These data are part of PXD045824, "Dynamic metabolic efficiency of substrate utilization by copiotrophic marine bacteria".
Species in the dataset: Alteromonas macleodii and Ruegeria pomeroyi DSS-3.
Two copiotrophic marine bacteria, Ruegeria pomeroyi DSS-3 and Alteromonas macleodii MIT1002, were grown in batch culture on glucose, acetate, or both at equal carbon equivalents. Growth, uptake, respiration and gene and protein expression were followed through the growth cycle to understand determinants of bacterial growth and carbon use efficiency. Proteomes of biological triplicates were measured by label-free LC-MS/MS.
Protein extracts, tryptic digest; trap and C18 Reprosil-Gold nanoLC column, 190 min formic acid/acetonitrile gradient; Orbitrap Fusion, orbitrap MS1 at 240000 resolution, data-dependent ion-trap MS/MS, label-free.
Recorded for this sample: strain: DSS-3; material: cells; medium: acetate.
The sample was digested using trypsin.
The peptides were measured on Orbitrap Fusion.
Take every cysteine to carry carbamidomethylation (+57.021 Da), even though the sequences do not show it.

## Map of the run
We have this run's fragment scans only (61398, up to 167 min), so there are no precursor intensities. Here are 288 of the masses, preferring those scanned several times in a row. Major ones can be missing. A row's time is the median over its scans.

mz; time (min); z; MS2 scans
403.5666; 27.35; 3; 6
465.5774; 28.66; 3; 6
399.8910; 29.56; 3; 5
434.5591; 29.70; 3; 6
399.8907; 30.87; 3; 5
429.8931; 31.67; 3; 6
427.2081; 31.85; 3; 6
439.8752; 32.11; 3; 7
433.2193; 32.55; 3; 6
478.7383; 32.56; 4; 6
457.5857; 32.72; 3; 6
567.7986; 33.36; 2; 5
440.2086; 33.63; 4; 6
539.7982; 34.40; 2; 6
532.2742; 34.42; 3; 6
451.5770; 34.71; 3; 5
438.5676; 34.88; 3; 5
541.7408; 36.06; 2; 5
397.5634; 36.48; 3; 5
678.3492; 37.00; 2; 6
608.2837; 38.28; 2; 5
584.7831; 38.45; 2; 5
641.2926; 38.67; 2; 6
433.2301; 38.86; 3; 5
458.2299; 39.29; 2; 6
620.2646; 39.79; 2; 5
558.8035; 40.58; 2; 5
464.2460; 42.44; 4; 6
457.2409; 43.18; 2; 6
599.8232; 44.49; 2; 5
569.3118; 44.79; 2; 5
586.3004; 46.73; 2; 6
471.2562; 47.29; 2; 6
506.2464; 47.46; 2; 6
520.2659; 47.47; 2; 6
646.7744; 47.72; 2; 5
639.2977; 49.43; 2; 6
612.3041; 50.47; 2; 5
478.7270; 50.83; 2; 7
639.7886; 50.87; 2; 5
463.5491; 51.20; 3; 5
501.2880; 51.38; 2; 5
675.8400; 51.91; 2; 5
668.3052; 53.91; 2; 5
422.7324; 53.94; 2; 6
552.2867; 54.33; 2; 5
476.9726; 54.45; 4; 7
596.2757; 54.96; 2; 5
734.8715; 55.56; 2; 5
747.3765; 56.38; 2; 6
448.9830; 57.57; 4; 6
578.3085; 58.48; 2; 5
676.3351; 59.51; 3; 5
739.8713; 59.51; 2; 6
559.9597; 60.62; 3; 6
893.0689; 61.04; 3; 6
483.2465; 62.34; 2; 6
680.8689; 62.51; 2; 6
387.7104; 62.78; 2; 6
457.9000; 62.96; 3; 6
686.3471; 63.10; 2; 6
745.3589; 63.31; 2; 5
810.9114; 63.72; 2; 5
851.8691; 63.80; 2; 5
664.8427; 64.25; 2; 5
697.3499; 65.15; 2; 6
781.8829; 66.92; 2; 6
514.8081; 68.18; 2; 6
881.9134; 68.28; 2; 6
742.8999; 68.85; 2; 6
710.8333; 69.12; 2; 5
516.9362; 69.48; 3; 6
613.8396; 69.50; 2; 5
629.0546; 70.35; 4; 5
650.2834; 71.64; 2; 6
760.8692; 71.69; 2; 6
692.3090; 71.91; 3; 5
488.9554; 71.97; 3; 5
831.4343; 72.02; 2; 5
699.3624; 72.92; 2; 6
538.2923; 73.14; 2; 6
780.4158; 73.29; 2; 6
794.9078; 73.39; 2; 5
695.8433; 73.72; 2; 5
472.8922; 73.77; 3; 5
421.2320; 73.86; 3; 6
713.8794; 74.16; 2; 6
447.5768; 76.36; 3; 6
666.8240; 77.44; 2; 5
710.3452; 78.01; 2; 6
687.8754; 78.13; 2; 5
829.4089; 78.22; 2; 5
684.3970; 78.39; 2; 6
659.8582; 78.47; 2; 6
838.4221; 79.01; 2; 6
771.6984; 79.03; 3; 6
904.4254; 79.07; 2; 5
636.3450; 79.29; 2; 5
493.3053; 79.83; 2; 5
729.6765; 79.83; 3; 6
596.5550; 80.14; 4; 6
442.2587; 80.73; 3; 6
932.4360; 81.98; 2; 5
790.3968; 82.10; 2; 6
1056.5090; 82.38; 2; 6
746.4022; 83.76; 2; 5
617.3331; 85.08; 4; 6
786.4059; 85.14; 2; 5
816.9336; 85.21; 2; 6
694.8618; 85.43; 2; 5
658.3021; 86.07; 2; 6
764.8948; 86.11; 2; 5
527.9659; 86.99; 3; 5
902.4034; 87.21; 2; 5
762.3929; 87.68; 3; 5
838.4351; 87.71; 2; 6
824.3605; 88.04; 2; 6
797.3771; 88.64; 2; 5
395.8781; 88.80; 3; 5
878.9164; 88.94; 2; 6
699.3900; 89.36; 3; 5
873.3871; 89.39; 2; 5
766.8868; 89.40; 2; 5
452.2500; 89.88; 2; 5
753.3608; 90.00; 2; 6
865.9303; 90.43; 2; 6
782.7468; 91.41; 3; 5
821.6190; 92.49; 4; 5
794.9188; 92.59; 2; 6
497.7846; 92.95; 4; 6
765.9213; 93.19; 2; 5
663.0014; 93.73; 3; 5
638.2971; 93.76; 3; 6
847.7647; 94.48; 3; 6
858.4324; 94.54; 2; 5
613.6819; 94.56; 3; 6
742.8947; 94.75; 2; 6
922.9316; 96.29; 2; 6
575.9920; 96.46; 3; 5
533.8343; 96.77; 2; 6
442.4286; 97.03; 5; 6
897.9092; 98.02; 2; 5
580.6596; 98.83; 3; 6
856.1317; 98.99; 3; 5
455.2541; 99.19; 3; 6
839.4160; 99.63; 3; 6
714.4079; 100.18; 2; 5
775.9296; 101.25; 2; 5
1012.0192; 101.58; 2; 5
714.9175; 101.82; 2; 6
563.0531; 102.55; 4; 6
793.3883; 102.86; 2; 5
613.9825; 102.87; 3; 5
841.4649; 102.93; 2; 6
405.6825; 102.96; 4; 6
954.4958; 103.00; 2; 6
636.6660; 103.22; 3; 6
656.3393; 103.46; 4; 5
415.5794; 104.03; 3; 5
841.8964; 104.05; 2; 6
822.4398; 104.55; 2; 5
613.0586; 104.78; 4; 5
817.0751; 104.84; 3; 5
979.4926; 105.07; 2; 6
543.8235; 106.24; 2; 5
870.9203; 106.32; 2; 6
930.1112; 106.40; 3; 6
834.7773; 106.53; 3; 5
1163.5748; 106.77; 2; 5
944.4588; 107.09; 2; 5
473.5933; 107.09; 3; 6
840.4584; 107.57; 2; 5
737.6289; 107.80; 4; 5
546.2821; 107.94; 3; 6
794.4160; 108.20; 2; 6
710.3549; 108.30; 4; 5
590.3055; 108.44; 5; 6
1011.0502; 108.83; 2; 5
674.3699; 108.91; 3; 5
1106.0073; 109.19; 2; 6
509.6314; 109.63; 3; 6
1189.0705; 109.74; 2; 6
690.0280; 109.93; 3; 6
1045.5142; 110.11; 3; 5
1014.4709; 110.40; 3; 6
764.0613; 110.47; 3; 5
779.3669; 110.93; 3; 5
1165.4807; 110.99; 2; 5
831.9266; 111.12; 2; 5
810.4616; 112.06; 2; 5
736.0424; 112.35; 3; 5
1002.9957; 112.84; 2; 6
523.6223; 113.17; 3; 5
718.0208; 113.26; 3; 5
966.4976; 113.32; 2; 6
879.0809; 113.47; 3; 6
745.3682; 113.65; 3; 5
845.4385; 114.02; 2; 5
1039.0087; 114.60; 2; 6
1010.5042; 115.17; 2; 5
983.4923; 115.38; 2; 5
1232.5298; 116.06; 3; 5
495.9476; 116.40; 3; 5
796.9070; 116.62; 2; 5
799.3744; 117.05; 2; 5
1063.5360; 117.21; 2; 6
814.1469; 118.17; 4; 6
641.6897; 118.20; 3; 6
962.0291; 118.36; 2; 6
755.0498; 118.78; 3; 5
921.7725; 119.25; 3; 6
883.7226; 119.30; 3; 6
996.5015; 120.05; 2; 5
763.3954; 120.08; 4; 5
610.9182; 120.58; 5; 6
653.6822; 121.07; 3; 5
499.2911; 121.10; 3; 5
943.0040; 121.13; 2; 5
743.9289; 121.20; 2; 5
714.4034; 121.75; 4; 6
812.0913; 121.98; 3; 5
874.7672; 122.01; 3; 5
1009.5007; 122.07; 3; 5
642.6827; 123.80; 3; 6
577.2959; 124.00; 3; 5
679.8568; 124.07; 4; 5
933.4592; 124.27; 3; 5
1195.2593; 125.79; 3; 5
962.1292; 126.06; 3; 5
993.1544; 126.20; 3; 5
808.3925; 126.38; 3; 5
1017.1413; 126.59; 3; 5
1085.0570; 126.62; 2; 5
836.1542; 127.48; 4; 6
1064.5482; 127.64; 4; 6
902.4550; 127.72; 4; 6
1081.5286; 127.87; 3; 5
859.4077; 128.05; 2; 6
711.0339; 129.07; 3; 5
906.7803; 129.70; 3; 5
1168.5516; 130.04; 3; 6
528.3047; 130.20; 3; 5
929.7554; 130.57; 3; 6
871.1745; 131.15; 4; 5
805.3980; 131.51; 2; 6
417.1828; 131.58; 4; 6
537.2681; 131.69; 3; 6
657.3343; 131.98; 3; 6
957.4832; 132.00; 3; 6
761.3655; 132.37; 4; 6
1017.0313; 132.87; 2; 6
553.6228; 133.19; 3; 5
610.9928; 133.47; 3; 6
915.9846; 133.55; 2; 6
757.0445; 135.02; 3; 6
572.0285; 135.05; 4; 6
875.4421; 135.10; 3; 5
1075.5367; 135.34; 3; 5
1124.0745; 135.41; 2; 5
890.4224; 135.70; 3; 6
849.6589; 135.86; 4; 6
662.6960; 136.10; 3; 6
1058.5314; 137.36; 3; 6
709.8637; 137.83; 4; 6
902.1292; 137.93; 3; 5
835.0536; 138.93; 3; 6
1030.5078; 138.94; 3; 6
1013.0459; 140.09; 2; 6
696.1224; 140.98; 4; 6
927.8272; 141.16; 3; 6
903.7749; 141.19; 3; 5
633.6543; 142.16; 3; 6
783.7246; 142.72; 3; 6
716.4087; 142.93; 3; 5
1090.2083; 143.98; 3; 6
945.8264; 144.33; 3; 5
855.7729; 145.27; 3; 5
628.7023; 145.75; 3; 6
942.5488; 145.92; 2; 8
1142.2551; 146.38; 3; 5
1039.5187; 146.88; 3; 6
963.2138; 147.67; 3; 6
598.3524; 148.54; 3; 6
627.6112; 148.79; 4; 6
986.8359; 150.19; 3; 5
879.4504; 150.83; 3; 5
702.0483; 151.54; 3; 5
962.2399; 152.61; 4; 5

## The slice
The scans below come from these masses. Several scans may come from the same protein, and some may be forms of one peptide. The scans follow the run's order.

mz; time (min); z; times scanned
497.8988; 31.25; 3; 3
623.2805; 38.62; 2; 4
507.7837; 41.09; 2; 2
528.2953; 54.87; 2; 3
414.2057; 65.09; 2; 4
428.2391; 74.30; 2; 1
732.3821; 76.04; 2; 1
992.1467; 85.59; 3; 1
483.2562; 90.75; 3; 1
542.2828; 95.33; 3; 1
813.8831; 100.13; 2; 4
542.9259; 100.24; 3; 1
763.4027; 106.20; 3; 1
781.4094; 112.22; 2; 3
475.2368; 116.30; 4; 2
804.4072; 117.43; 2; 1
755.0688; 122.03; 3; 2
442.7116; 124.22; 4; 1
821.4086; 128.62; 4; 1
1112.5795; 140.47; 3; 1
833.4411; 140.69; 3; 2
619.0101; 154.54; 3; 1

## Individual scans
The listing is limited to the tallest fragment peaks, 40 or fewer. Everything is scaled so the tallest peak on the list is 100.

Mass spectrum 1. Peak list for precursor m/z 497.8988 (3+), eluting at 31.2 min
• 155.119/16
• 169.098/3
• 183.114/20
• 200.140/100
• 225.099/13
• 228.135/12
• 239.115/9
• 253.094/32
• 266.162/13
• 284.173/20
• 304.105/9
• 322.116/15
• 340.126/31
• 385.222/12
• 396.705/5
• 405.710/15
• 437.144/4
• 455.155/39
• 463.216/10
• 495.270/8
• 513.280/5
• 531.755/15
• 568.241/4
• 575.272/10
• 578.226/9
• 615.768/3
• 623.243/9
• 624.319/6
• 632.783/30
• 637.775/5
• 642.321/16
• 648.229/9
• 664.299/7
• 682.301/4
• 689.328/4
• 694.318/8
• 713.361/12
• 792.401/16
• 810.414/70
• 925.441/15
Fragment assignments:
ion	m/z
internal PA	169.098
a2	200.140
internal SH	225.099
b2	228.135
internal TH	239.115
internal HD	253.094
y2-H2O	266.162
y2	284.173
internal DSH-H2O	322.116
internal DSH	340.126
y3	385.222
y7-H2O^2+	396.705
y7^2+	405.710
internal DSHD	455.155
y4-H2O	495.270
y4	513.280
y9^2+	531.755
y10^2+	575.272
y11^2+	632.783
y5	642.321
y12^2+	689.328
y6	713.361
y7-H2O	792.401
y7	810.414
y8	925.441
Sequences that fit: {"NIDSHDPAEQTHK": 0.99}
From: Endoribonuclease L-PSP family protein (SPO3680, Q5LM83)

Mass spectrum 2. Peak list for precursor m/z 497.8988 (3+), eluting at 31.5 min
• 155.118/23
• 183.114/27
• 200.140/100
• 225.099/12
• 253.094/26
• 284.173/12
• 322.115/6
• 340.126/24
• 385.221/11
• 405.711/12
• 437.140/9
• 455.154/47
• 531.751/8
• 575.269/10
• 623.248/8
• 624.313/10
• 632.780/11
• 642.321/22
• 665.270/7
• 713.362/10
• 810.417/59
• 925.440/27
The same precursor as scan 1 and at about the same time. Shared peaks include scan 1's y5, y6, y7, y7^2+, y8, y9^2+, y10^2+ and y11^2+.
Fragment assignments:
ion	m/z
a2	200.140
internal SH	225.099
internal HD	253.094
y2	284.173
internal DSH-H2O	322.115
internal DSH	340.126
y3	385.221
y7^2+	405.711
internal DSHD	455.154
y9^2+	531.751
y10^2+	575.269
y5-H2O	624.313
y11^2+	632.780
y5	642.321
y6	713.362
y7	810.417
y8	925.440
Sequences that fit: {"NIDSHDPAEQTHK": 0.99}
From: Endoribonuclease L-PSP family protein (SPO3680, Q5LM83)

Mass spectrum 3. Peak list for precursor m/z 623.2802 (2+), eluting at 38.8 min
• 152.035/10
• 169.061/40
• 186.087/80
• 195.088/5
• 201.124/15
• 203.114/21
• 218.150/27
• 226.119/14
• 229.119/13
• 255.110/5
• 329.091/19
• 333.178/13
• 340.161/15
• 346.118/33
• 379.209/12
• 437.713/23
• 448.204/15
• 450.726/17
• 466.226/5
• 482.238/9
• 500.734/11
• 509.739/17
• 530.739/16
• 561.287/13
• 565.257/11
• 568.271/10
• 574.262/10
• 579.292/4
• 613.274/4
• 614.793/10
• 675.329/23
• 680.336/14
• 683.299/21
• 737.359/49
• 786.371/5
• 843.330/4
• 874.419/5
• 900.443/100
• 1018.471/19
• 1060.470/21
Fragment assignments:
ion	m/z
b2-NH3	169.061
b2	186.087
y2-NH3	201.124
y2	218.150
internal PQ	226.119
b3-NH3	329.091
y3	333.178
internal PQN	340.161
b3	346.118
y4	448.204
y8^2+	450.726
y9^2+	530.739
y5	561.287
internal PQNLD	568.271
y6	675.329
internal PQNLDD	683.299
y7-NH3	786.371
y8	900.443
y9	1060.470
Sequences that fit: {"GQCPQNLDDAK": 0.99}
From: Endoribonuclease L-PSP family protein (SPO3680, Q5LM83)
Further peaks fit a co-eluting peptide: VESGHGTAEFGR, charge 2, m/z 623.80; its peaks: b2 229.119, y3 379.209, y5 579.292, y6 680.336, y7 737.359, y8 874.419, y10 1018.471

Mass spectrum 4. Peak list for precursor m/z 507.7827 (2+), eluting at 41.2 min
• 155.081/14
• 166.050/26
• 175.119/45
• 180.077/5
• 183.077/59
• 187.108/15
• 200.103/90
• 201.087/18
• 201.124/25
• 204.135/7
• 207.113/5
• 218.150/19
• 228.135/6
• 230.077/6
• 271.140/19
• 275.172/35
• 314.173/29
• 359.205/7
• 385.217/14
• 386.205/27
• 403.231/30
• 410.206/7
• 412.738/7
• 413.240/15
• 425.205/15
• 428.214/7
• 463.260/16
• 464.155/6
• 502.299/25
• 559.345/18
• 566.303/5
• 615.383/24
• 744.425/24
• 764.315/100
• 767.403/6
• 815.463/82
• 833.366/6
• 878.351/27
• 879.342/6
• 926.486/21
Fragment assignments:
ion	m/z
b2-NH3	183.077
y2-NH3	187.108
b2	200.103
internal AE	201.087
y2	204.135
internal VQ	228.135
b3	271.140
y3	275.172
internal AEL	314.173
y4-H2O	385.217
y4-NH3	386.205
y4	403.231
internal AELV	413.240
y9-H2O^2+	463.260
y5	502.299
y6	615.383
y7	744.425
y8	815.463
Sequences that fit: {"AQAELVQAGK": 0.99}
From: C4-dicarboxylate transport sensor protein DctB (SPO2630, Q5LQ66)

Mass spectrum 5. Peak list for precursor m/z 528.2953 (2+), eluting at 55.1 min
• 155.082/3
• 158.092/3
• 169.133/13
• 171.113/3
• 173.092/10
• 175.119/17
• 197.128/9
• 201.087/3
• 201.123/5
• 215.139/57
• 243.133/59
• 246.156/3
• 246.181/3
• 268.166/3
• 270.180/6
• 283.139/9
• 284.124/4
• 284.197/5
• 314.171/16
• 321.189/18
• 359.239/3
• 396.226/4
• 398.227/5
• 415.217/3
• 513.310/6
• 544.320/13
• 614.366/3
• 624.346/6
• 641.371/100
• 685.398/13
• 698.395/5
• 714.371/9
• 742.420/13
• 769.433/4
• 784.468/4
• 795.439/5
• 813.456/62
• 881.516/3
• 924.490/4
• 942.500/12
Fragment assignments:
ion	m/z
internal PG	155.082
y1-NH3	158.092
y1	175.119
internal EA	201.087
a2	215.139
b2	243.133
y2	246.156
internal PGQ	283.139
b3	314.171
y6^2+	321.189
y3	359.239
internal PGQL	396.226
y8-H2O^2+	398.227
b4	415.217
y5	544.320
y6-NH3	624.346
y6	641.371
y7	742.420
y8-H2O	795.439
y8	813.456
y9-H2O	924.490
y9	942.500
Sequences that fit: {"LEATPGQLAR": 0.99}
From: ATP-dependent protease subunit HslV (hslV, Q5LLP2)
Further peaks fit a co-eluting peptide: ATPVATPLQR, charge 2, m/z 527.31; its peaks: b2 173.092, y4 513.310, y6 685.398, y7 784.468, y8 881.516

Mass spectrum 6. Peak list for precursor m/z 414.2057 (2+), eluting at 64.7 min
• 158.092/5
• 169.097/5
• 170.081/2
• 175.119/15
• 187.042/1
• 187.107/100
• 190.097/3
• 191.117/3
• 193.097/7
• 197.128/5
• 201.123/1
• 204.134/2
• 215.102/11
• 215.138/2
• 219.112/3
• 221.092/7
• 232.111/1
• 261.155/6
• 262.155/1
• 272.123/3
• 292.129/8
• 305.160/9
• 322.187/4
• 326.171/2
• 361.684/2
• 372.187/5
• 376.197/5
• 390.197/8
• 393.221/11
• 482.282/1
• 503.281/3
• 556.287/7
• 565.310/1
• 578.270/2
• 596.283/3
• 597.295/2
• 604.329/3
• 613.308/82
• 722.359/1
Fragment assignments:
ion	m/z
y1-NH3	158.092
y1	175.119
a2	187.107
internal AF-CO	191.117
internal GY-CO	193.097
b2	215.102
internal AF	219.112
internal GY	221.092
b3	272.123
internal GYA	292.129
y2-NH3	305.160
y2	322.187
y3-NH3	376.197
y3	393.221
y4	556.287
y5-NH3	596.283
y5	613.308
Sequences that fit: {"DVGYAFR": 0.99}
From: Cobaltochelatase subunit CobS (SPO2853, Q5LPJ5)

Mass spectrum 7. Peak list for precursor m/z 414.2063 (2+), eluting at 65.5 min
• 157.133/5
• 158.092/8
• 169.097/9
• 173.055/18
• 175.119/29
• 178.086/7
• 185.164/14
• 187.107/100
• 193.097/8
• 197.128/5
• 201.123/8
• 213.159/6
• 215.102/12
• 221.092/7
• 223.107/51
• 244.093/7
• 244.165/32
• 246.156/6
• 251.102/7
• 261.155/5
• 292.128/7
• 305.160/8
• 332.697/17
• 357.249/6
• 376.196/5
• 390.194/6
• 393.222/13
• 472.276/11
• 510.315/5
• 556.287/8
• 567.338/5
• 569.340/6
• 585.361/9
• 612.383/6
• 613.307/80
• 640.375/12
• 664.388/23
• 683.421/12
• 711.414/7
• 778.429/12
Same precursor as scan 6. Recurring here: scan 6's b2, y1, y3, y4 and y5.
Fragment assignments:
ion	m/z
y1-NH3	158.092
y1	175.119
a2	187.107
internal GY-CO	193.097
b2	215.102
internal GY	221.092
internal GYA	292.128
y2-NH3	305.160
y3-NH3	376.196
y3	393.222
y4	556.287
y5	613.307
Sequences that fit: {"DVGYAFR": 0.99}
From: Cobaltochelatase subunit CobS (SPO2853, Q5LPJ5)

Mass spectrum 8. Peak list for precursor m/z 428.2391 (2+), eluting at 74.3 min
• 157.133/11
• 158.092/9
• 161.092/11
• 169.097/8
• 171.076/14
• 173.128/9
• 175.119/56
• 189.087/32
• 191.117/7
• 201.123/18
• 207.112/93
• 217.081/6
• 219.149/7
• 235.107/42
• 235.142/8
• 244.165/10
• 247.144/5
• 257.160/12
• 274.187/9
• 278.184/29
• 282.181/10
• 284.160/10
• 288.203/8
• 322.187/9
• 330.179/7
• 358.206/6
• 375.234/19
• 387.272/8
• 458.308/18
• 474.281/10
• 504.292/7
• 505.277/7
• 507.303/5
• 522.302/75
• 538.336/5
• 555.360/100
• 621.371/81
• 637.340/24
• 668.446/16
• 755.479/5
Fragment assignments:
ion	m/z
y1-NH3	158.092
internal TV-CO	173.128
y1	175.119
internal TV	201.123
a2	207.112
internal VF-CO	219.149
b2	235.107
internal VF	247.144
y2-NH3	257.160
y2	274.187
y3-NH3	358.206
y3	375.234
y4-H2O	504.292
y4-NH3	505.277
y4	522.302
y5	621.371
Sequences that fit: {"AYVFTVR": 0.99}
From: tRNA pseudouridine synthase B (truB, Q5LLT4)
Further peaks fit a co-eluting peptide: TSLPALVR, charge 2, m/z 428.77; its peaks: b2 189.087, y3 387.272, y4 458.308, y5 555.360, y6 668.446, y7 755.479

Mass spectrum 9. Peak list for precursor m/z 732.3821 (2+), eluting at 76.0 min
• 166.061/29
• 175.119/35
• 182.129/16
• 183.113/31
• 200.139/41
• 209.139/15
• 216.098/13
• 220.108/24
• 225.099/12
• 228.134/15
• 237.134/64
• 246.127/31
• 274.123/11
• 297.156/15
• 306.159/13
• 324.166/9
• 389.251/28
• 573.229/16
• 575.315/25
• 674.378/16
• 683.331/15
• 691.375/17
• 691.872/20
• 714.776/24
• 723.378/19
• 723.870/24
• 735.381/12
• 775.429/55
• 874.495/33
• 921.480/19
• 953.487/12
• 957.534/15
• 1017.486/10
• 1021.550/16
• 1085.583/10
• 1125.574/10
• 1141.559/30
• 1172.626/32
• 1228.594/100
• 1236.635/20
Fragment assignments:
ion	m/z
y1	175.119
a2	200.139
b2	228.134
b3-H2O	297.156
y3	389.251
b5-NH3	573.229
y5	575.315
y6	674.378
prec-H2O^2+	723.378
prec-NH3^2+	723.870
y7	775.429
y8	874.495
y9-CH4SO	957.534
y11-CH4SO	1172.626
y11	1236.635
Sequences that fit: {"QVSQM[Oxidation]VTVADLTR": 0.99}
From: Cobaltochelatase subunit CobS (SPO2853, Q5LPJ5)

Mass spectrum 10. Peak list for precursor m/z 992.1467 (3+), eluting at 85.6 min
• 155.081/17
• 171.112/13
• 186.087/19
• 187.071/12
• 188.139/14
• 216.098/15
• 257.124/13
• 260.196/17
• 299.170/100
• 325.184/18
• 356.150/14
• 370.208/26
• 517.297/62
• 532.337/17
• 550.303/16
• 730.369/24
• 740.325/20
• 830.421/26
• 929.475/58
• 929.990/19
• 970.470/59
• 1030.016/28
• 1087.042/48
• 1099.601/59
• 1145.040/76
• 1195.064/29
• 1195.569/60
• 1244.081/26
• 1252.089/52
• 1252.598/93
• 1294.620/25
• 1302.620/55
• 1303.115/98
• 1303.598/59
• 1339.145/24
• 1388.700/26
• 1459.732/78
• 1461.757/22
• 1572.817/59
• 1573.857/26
Fragment assignments:
ion	m/z
b2	171.112
internal GQ	186.087
internal DA	187.071
internal TN	216.098
internal GQA	257.124
y2	260.196
b3	299.170
b4	370.208
y4	517.297
y9^2+	550.303
y13^2+	730.369
y7	830.421
y17^2+	929.475
y20^2+	1087.042
y9	1099.601
y22^2+	1195.064
y22^2+ M+1	1195.569
y23^2+	1252.089
y23^2+ M+1	1252.598
y24^2+	1302.620
y24^2+ M+1	1303.115
y12	1388.700
y13	1459.732
y14	1572.817
Sequences that fit: {"LGQATNTDDAEGEVIASSDLRPTDEQIK with an M+1 precursor": 0.98}
From: tRNA pseudouridine synthase B (truB, Q5LLT4)

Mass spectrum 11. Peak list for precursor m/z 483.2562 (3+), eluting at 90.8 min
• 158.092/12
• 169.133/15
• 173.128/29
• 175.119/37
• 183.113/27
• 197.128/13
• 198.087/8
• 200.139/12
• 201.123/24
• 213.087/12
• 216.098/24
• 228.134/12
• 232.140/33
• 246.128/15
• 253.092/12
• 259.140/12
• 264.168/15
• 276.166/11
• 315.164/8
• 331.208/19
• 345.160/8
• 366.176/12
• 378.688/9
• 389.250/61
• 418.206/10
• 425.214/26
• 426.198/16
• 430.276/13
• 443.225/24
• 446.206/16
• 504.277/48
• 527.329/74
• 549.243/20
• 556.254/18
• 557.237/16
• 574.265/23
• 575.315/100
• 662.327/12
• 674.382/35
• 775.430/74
Relative to scan 9, the neutral mass is about 16.00 Da lighter. Recurring here: scan 9's b2, y1, y3, y5, y6 and y7.
Fragment assignments:
ion	m/z
y1-NH3	158.092
internal VT-CO	173.128
y1	175.119
internal VT-H2O	183.113
internal SQ-H2O	198.087
a2	200.139
internal VT	201.123
internal SQ	216.098
b2	228.134
y2-NH3	259.140
y2	276.166
b3	315.164
y3	389.250
b4-H2O	425.214
b4-NH3	426.198
b4	443.225
internal VSQM	446.206
y4	504.277
b5-H2O	556.254
b5-NH3	557.237
b5	574.265
y5	575.315
y6	674.382
y7	775.430
Sequences that fit: {"QVSQMVTVADLTR": 0.99}
From: Cobaltochelatase subunit CobS (SPO2853, Q5LPJ5)

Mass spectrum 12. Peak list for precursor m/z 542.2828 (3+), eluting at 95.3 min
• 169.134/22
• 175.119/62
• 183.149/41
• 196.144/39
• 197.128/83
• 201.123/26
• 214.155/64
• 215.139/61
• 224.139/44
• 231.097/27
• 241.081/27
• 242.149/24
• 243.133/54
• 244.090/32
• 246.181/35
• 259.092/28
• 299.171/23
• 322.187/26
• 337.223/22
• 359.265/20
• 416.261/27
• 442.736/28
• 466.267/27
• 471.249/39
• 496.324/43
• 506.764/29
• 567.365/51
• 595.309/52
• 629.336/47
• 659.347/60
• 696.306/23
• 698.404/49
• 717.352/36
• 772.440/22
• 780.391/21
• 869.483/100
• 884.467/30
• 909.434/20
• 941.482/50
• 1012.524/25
Fragment assignments:
ion	m/z
a2	214.155
internal IE-CO	215.139
b2-H2O	224.139
internal EE-CO	231.097
internal EE-H2O	241.081
b2	242.149
internal IE	243.133
internal GGE	244.090
y2	246.181
internal EE	259.092
internal AHL	322.187
b3-H2O	337.223
y3	359.265
y8^2+	442.736
b4-H2O	466.267
y9^2+	471.249
y4	496.324
y10^2+	506.764
y5	567.365
b5-H2O	595.309
y6	698.404
b8-H2O	780.391
y8	884.467
b9-H2O	909.434
y9	941.482
y10	1012.524
Sequences that fit: {"QLIEEAGGEMAHLVK": 0.99}
From: Endoribonuclease L-PSP family protein (SPO3680, Q5LM83)
Further peaks fit a co-eluting peptide: QGIVDQIPIQDIQR, charge 3, m/z 541.64; its peaks: y1 175.119, b3 299.171, y3 416.261, y5 659.347, y7 869.483

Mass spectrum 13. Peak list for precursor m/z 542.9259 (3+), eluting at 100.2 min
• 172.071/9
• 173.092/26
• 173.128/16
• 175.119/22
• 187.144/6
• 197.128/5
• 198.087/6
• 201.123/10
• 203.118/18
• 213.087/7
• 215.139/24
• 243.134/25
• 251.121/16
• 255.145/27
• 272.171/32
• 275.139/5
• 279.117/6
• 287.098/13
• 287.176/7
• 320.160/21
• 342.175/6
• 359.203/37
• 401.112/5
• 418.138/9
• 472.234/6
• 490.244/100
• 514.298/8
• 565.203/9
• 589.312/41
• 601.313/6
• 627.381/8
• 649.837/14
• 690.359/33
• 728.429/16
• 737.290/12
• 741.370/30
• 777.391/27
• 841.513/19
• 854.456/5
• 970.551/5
Fragment assignments:
ion	m/z
internal NG	172.071
b2	173.092
internal LS-CO	173.128
y1	175.119
internal LS	201.123
internal FM-CO	251.121
y2-NH3	255.145
y2	272.171
internal FM	279.117
internal NGD	287.098
b3	320.160
y3-NH3	342.175
y3	359.203
internal MNGD	418.138
y4-H2O	472.234
y4	490.244
y5	589.312
y6	690.359
b7	737.290
y7	777.391
Sequences that fit: {"TAFMNGDLSTVMSPR": 0.99}
From: Cobaltochelatase subunit CobS (SPO2853, Q5LPJ5)

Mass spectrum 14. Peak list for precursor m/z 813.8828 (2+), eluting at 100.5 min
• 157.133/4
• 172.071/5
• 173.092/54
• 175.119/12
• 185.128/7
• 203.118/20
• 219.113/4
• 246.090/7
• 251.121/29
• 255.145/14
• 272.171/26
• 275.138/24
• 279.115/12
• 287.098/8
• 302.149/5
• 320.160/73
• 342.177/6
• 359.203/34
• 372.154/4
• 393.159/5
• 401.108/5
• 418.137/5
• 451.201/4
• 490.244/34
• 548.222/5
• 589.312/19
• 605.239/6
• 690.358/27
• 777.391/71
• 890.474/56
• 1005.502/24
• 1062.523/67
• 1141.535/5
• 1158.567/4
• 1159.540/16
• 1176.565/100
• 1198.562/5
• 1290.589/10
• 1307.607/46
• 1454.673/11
Same neutral mass as scan 13, at another charge and at about the same time. Recurring here: scan 13's b3, y1, y2, y3, y4, y5, y6 and y7.
Fragment assignments:
ion	m/z
internal NG	172.071
b2	173.092
y1	175.119
internal AF	219.113
internal MN	246.090
internal FM-CO	251.121
y2-NH3	255.145
y2	272.171
internal FM	279.115
internal NGD	287.098
b3-H2O	302.149
b3	320.160
y3-NH3	342.177
y3	359.203
internal FMN	393.159
internal MNGD	418.137
b4	451.201
y4	490.244
b5-NH3	548.222
y5	589.312
b6-NH3	605.239
y6	690.358
y7	777.391
y8	890.474
y9	1005.502
y10	1062.523
y11-NH3	1159.540
y11	1176.565
y12-NH3	1290.589
y12	1307.607
y13	1454.673
Sequences that fit: {"TAFMNGDLSTVMSPR": 0.99}
From: Cobaltochelatase subunit CobS (SPO2853, Q5LPJ5)

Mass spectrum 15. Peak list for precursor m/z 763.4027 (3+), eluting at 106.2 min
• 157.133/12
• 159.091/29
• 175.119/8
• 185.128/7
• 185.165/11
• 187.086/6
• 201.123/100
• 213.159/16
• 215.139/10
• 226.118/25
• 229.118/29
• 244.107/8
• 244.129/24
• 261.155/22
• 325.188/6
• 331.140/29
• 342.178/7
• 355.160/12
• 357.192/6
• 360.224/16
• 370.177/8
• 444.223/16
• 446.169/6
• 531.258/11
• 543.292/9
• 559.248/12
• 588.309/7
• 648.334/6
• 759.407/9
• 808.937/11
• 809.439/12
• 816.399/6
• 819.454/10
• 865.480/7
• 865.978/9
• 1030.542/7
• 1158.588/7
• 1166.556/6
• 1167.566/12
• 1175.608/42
Fragment assignments:
ion	m/z
imm(W)	159.091
internal LV-CO	185.165
a2	201.123
internal LV	213.159
internal PAG	226.118
b2	229.118
internal GW	244.107
y2-NH3	244.129
y2	261.155
internal SGW	331.140
b4-H2O	355.160
internal GWL	357.192
y3	360.224
internal ISGW	444.223
a5	531.258
b5	559.248
y12^2+	588.309
y15^2+	759.407
y16^2+	808.937
y16^2+ M+1	809.439
y8	819.454
y17^2+	865.480
y17^2+ M+1	865.978
y20^2+	1030.542
y12-NH3	1158.588
y12	1175.608
Sequences that fit: {"DISGWLVVDKPAGMTSTAVVNK": 0.90}
From: tRNA pseudouridine synthase B (truB, Q5LLT4)

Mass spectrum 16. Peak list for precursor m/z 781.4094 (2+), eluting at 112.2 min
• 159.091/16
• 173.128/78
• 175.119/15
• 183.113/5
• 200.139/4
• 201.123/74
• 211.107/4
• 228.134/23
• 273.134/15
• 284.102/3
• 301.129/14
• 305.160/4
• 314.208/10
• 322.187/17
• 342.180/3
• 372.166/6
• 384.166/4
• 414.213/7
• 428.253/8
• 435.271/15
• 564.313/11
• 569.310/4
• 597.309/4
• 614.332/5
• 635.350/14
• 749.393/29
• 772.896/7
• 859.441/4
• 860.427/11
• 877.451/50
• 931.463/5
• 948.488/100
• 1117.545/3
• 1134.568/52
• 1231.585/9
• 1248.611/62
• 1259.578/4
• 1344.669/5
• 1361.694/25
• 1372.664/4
Fragment assignments:
ion	m/z
imm(W)	159.091
a2	173.128
y1	175.119
b2-H2O	183.113
internal IN-CO	200.139
b2	201.123
internal IN	228.134
internal NW-CO	273.134
internal NW	301.129
y2-NH3	305.160
b3	314.208
y2	322.187
internal NWA	372.166
internal INW	414.213
b4	428.253
y3	435.271
y4	564.313
b5	614.332
y5	635.350
y6	749.393
prec-NH3^2+	772.896
y7-H2O	859.441
y7-NH3	860.427
y7	877.451
y8-NH3	931.463
y8	948.488
y9-NH3	1117.545
y9	1134.568
y10-NH3	1231.585
y10	1248.611
y11-NH3	1344.669
y11	1361.694
Sequences that fit: {"TVINWAQNAEIFR": 0.99}
From: Cobaltochelatase subunit CobS (SPO2853, Q5LPJ5)

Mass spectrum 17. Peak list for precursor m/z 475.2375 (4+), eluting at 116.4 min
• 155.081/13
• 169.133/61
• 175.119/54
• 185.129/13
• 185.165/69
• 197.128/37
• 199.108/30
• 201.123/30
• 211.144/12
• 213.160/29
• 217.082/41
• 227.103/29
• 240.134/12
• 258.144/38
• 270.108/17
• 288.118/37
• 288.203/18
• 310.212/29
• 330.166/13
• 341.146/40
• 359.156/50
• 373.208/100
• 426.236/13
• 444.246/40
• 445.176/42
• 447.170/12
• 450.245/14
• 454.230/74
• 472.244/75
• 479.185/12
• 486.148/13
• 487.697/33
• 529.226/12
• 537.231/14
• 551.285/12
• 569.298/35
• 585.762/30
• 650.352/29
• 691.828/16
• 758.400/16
Fragment assignments: -
Sequences that fit: unassigned

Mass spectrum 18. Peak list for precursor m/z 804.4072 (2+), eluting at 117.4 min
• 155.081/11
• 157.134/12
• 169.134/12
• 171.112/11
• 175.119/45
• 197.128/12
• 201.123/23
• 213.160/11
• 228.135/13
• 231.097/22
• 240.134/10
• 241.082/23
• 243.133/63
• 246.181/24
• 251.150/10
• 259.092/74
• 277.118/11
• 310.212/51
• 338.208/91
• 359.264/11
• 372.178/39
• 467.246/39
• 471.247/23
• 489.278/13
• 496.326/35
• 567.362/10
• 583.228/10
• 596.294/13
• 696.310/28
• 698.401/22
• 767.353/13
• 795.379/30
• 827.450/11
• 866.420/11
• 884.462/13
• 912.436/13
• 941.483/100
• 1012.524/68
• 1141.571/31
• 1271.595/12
Relative to scan 12, the neutral mass is about 17.03 Da lighter. The peaks in common include that scan's y3, y4, y5, y6, y8, y9, y9^2+ and y10.
Fragment assignments:
ion	m/z
a2	197.128
internal LV	213.160
internal EE-CO	231.097
internal EE-H2O	241.082
internal IE	243.133
y2	246.181
internal HL	251.150
internal EE	259.092
a3	310.212
b3	338.208
y3	359.264
internal IEE	372.178
b4	467.246
y9^2+	471.247
y4	496.326
y5	567.362
b5	596.294
y6	698.401
y7	827.450
y8	884.462
y9	941.483
y10	1012.524
y11	1141.571
Sequences that fit: {"[Gln->pyro-Glu]-QLIEEAGGEMAHLVK": 0.99}
From: Endoribonuclease L-PSP family protein (SPO3680, Q5LM83)

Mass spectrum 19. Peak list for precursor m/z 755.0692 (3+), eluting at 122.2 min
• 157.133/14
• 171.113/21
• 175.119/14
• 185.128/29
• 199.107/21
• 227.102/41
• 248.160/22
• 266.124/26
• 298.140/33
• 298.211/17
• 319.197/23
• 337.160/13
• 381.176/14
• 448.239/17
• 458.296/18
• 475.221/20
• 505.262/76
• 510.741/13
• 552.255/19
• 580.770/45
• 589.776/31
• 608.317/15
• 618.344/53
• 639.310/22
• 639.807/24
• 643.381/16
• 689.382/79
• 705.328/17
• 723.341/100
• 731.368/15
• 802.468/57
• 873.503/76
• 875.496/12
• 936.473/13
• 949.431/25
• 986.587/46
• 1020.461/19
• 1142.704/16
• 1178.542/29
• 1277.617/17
Fragment assignments:
ion	m/z
internal LA-CO	157.133
internal LG	171.113
internal LA	185.128
internal PE-CO	199.107
internal PE	227.102
y2	248.160
b3	266.124
internal PEA	298.140
internal LAI	298.211
y3	319.197
b4	337.160
y4	448.239
b10^2+	475.221
y5	505.262
b11^2+	510.741
b12-H2O^2+	552.255
b13-H2O^2+	580.770
b13^2+	589.776
b7	608.317
y6	618.344
b14^2+	639.310
b14^2+ M+1	639.807
y7	689.382
b8-H2O	705.328
b8	723.341
b16^2+	731.368
y8	802.468
y9	873.503
b10	949.431
y10	986.587
b13	1178.542
b14	1277.617
Sequences that fit: {"AGHAGTLDPEATGVLAIALGEATK": 0.99}
From: tRNA pseudouridine synthase B (truB, Q5LLT4)

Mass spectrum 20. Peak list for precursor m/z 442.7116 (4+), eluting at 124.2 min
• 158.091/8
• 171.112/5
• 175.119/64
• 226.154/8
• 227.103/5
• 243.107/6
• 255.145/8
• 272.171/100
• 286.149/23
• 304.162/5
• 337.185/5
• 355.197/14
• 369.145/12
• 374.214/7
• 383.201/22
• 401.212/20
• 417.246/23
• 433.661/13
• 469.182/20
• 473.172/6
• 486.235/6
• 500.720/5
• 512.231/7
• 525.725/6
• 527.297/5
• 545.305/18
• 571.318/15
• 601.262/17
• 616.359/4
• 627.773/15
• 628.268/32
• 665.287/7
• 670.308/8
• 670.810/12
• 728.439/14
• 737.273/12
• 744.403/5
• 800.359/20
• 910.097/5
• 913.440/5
Fragment assignments: -
Sequences that fit: not identified

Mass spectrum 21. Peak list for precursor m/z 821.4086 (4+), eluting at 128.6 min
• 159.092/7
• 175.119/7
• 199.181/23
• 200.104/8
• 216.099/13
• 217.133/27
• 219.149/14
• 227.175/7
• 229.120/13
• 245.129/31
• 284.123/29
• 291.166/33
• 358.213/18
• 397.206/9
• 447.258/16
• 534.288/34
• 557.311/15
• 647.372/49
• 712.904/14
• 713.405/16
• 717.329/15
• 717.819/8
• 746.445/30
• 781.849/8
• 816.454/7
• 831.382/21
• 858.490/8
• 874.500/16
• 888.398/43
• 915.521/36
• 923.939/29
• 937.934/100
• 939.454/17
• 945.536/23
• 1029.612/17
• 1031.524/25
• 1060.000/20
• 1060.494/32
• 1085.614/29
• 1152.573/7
Fragment assignments: -
Sequences that fit: none found

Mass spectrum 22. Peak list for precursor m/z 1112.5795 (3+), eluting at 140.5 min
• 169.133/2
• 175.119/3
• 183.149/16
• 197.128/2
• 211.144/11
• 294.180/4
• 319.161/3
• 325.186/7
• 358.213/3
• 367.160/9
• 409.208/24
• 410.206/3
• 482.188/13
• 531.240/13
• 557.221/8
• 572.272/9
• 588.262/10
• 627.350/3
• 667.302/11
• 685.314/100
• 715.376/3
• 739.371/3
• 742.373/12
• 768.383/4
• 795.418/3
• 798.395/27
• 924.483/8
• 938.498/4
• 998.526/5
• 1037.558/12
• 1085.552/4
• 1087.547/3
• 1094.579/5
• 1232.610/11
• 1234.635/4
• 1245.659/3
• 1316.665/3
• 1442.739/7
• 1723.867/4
Fragment assignments: -
Sequences that fit: unassigned

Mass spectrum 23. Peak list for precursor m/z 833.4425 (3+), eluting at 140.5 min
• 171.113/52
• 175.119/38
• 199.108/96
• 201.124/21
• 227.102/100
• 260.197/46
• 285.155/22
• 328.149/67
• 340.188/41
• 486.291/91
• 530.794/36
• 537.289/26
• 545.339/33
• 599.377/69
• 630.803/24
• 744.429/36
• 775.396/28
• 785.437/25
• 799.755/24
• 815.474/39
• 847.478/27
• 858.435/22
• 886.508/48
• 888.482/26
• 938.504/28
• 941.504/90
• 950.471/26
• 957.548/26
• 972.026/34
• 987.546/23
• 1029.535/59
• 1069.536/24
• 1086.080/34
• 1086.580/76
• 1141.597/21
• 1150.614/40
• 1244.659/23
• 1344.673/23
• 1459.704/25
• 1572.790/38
Fragment assignments:
ion	m/z
a2	171.113
b2	199.108
internal PE	227.102
y2	260.197
b3	328.149
internal PEL	340.188
y4	486.291
y5	599.377
y7	785.437
y21^3+	799.755
b17^2+	950.471
y17^2+	972.026
y18^2+	1029.535
y19^2+	1086.080
y19^2+ M+1	1086.580
y20-H2O^2+	1141.597
y20^2+	1150.614
Sequences that fit: {"TPELDSYLRPLEEGLADLPELK": 0.90}
From: tRNA pseudouridine synthase B (truB, Q5LLT4)

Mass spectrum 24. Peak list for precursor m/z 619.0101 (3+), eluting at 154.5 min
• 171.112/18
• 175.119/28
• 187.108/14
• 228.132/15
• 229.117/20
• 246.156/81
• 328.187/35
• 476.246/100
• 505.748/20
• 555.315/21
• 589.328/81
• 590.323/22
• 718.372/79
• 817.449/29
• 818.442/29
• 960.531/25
Fragment assignments:
ion	m/z
internal AV	171.112
y1	175.119
a2	187.108
internal VQ	228.132
internal DL	229.117
y2	246.156
b3	328.187
y4	476.246
b5	555.315
y5	589.328
y6	718.372
Sequences that fit: {"VDLVQVIEAAVELTEAR": 0.99}
From: C4-dicarboxylate transport sensor protein DctB (SPO2630, Q5LQ66)

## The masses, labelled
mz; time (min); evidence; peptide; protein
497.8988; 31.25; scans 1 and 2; NIDSHDPAEQTHK; Endoribonuclease L-PSP family protein (Q5LM83)
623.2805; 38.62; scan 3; GQCPQNLDDAK; Endoribonuclease L-PSP family protein (Q5LM83)
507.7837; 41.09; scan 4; AQAELVQAGK; C4-dicarboxylate transport sensor protein DctB (Q5LQ66)
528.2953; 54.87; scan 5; LEATPGQLAR; hslV
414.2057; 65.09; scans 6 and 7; DVGYAFR; Cobaltochelatase subunit CobS (Q5LPJ5)
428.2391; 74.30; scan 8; AYVFTVR; truB
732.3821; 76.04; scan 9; QVSQM[Oxidation]VTVADLTR; Cobaltochelatase subunit CobS (Q5LPJ5)
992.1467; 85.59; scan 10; LGQATNTDDAEGEVIASSDLRPTDEQIK with an M+1 precursor; truB
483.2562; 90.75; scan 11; QVSQMVTVADLTR; Cobaltochelatase subunit CobS (Q5LPJ5)
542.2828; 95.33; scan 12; QLIEEAGGEMAHLVK; Endoribonuclease L-PSP family protein (Q5LM83)
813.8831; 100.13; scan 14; TAFMNGDLSTVMSPR; Cobaltochelatase subunit CobS (Q5LPJ5)
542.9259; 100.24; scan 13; TAFMNGDLSTVMSPR; Cobaltochelatase subunit CobS (Q5LPJ5)
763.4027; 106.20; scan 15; DISGWLVVDKPAGMTSTAVVNK; truB
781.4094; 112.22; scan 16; TVINWAQNAEIFR; Cobaltochelatase subunit CobS (Q5LPJ5)
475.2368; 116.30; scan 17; no label; -
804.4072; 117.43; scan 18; [Gln->pyro-Glu]-QLIEEAGGEMAHLVK; Endoribonuclease L-PSP family protein (Q5LM83)
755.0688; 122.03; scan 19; AGHAGTLDPEATGVLAIALGEATK; truB
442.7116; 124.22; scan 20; no label; -
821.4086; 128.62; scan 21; no label; -
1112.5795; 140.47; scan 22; no label; -
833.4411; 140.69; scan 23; TPELDSYLRPLEEGLADLPELK; truB
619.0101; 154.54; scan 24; VDLVQVIEAAVELTEAR; C4-dicarboxylate transport sensor protein DctB (Q5LQ66)

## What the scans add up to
- Scans 1, 2, 3, 12 and 18: 3 peptides of Endoribonuclease L-PSP family protein (SPO3680, Q5LM83). These scans cover residues 40-63 and 70-84 of its 138 residues.
- Scans 4 and 24: 2 peptides of C4-dicarboxylate transport sensor protein DctB (SPO2630, Q5LQ66). These scans cover residues 342-351 and 427-443 of its 578 residues.
- Scans 6, 7, 9, 11, 13, 14 and 16: 4 peptides of Cobaltochelatase subunit CobS (SPO2853, Q5LPJ5). These scans cover residues 244-291 of its 328 residues.
- Scans 8, 10, 15, 19 and 23: 5 peptides of tRNA pseudouridine synthase B (truB, Q5LLT4). These scans cover residues 9-30, 40-63, 74-108 and 225-246 of its 303 residues.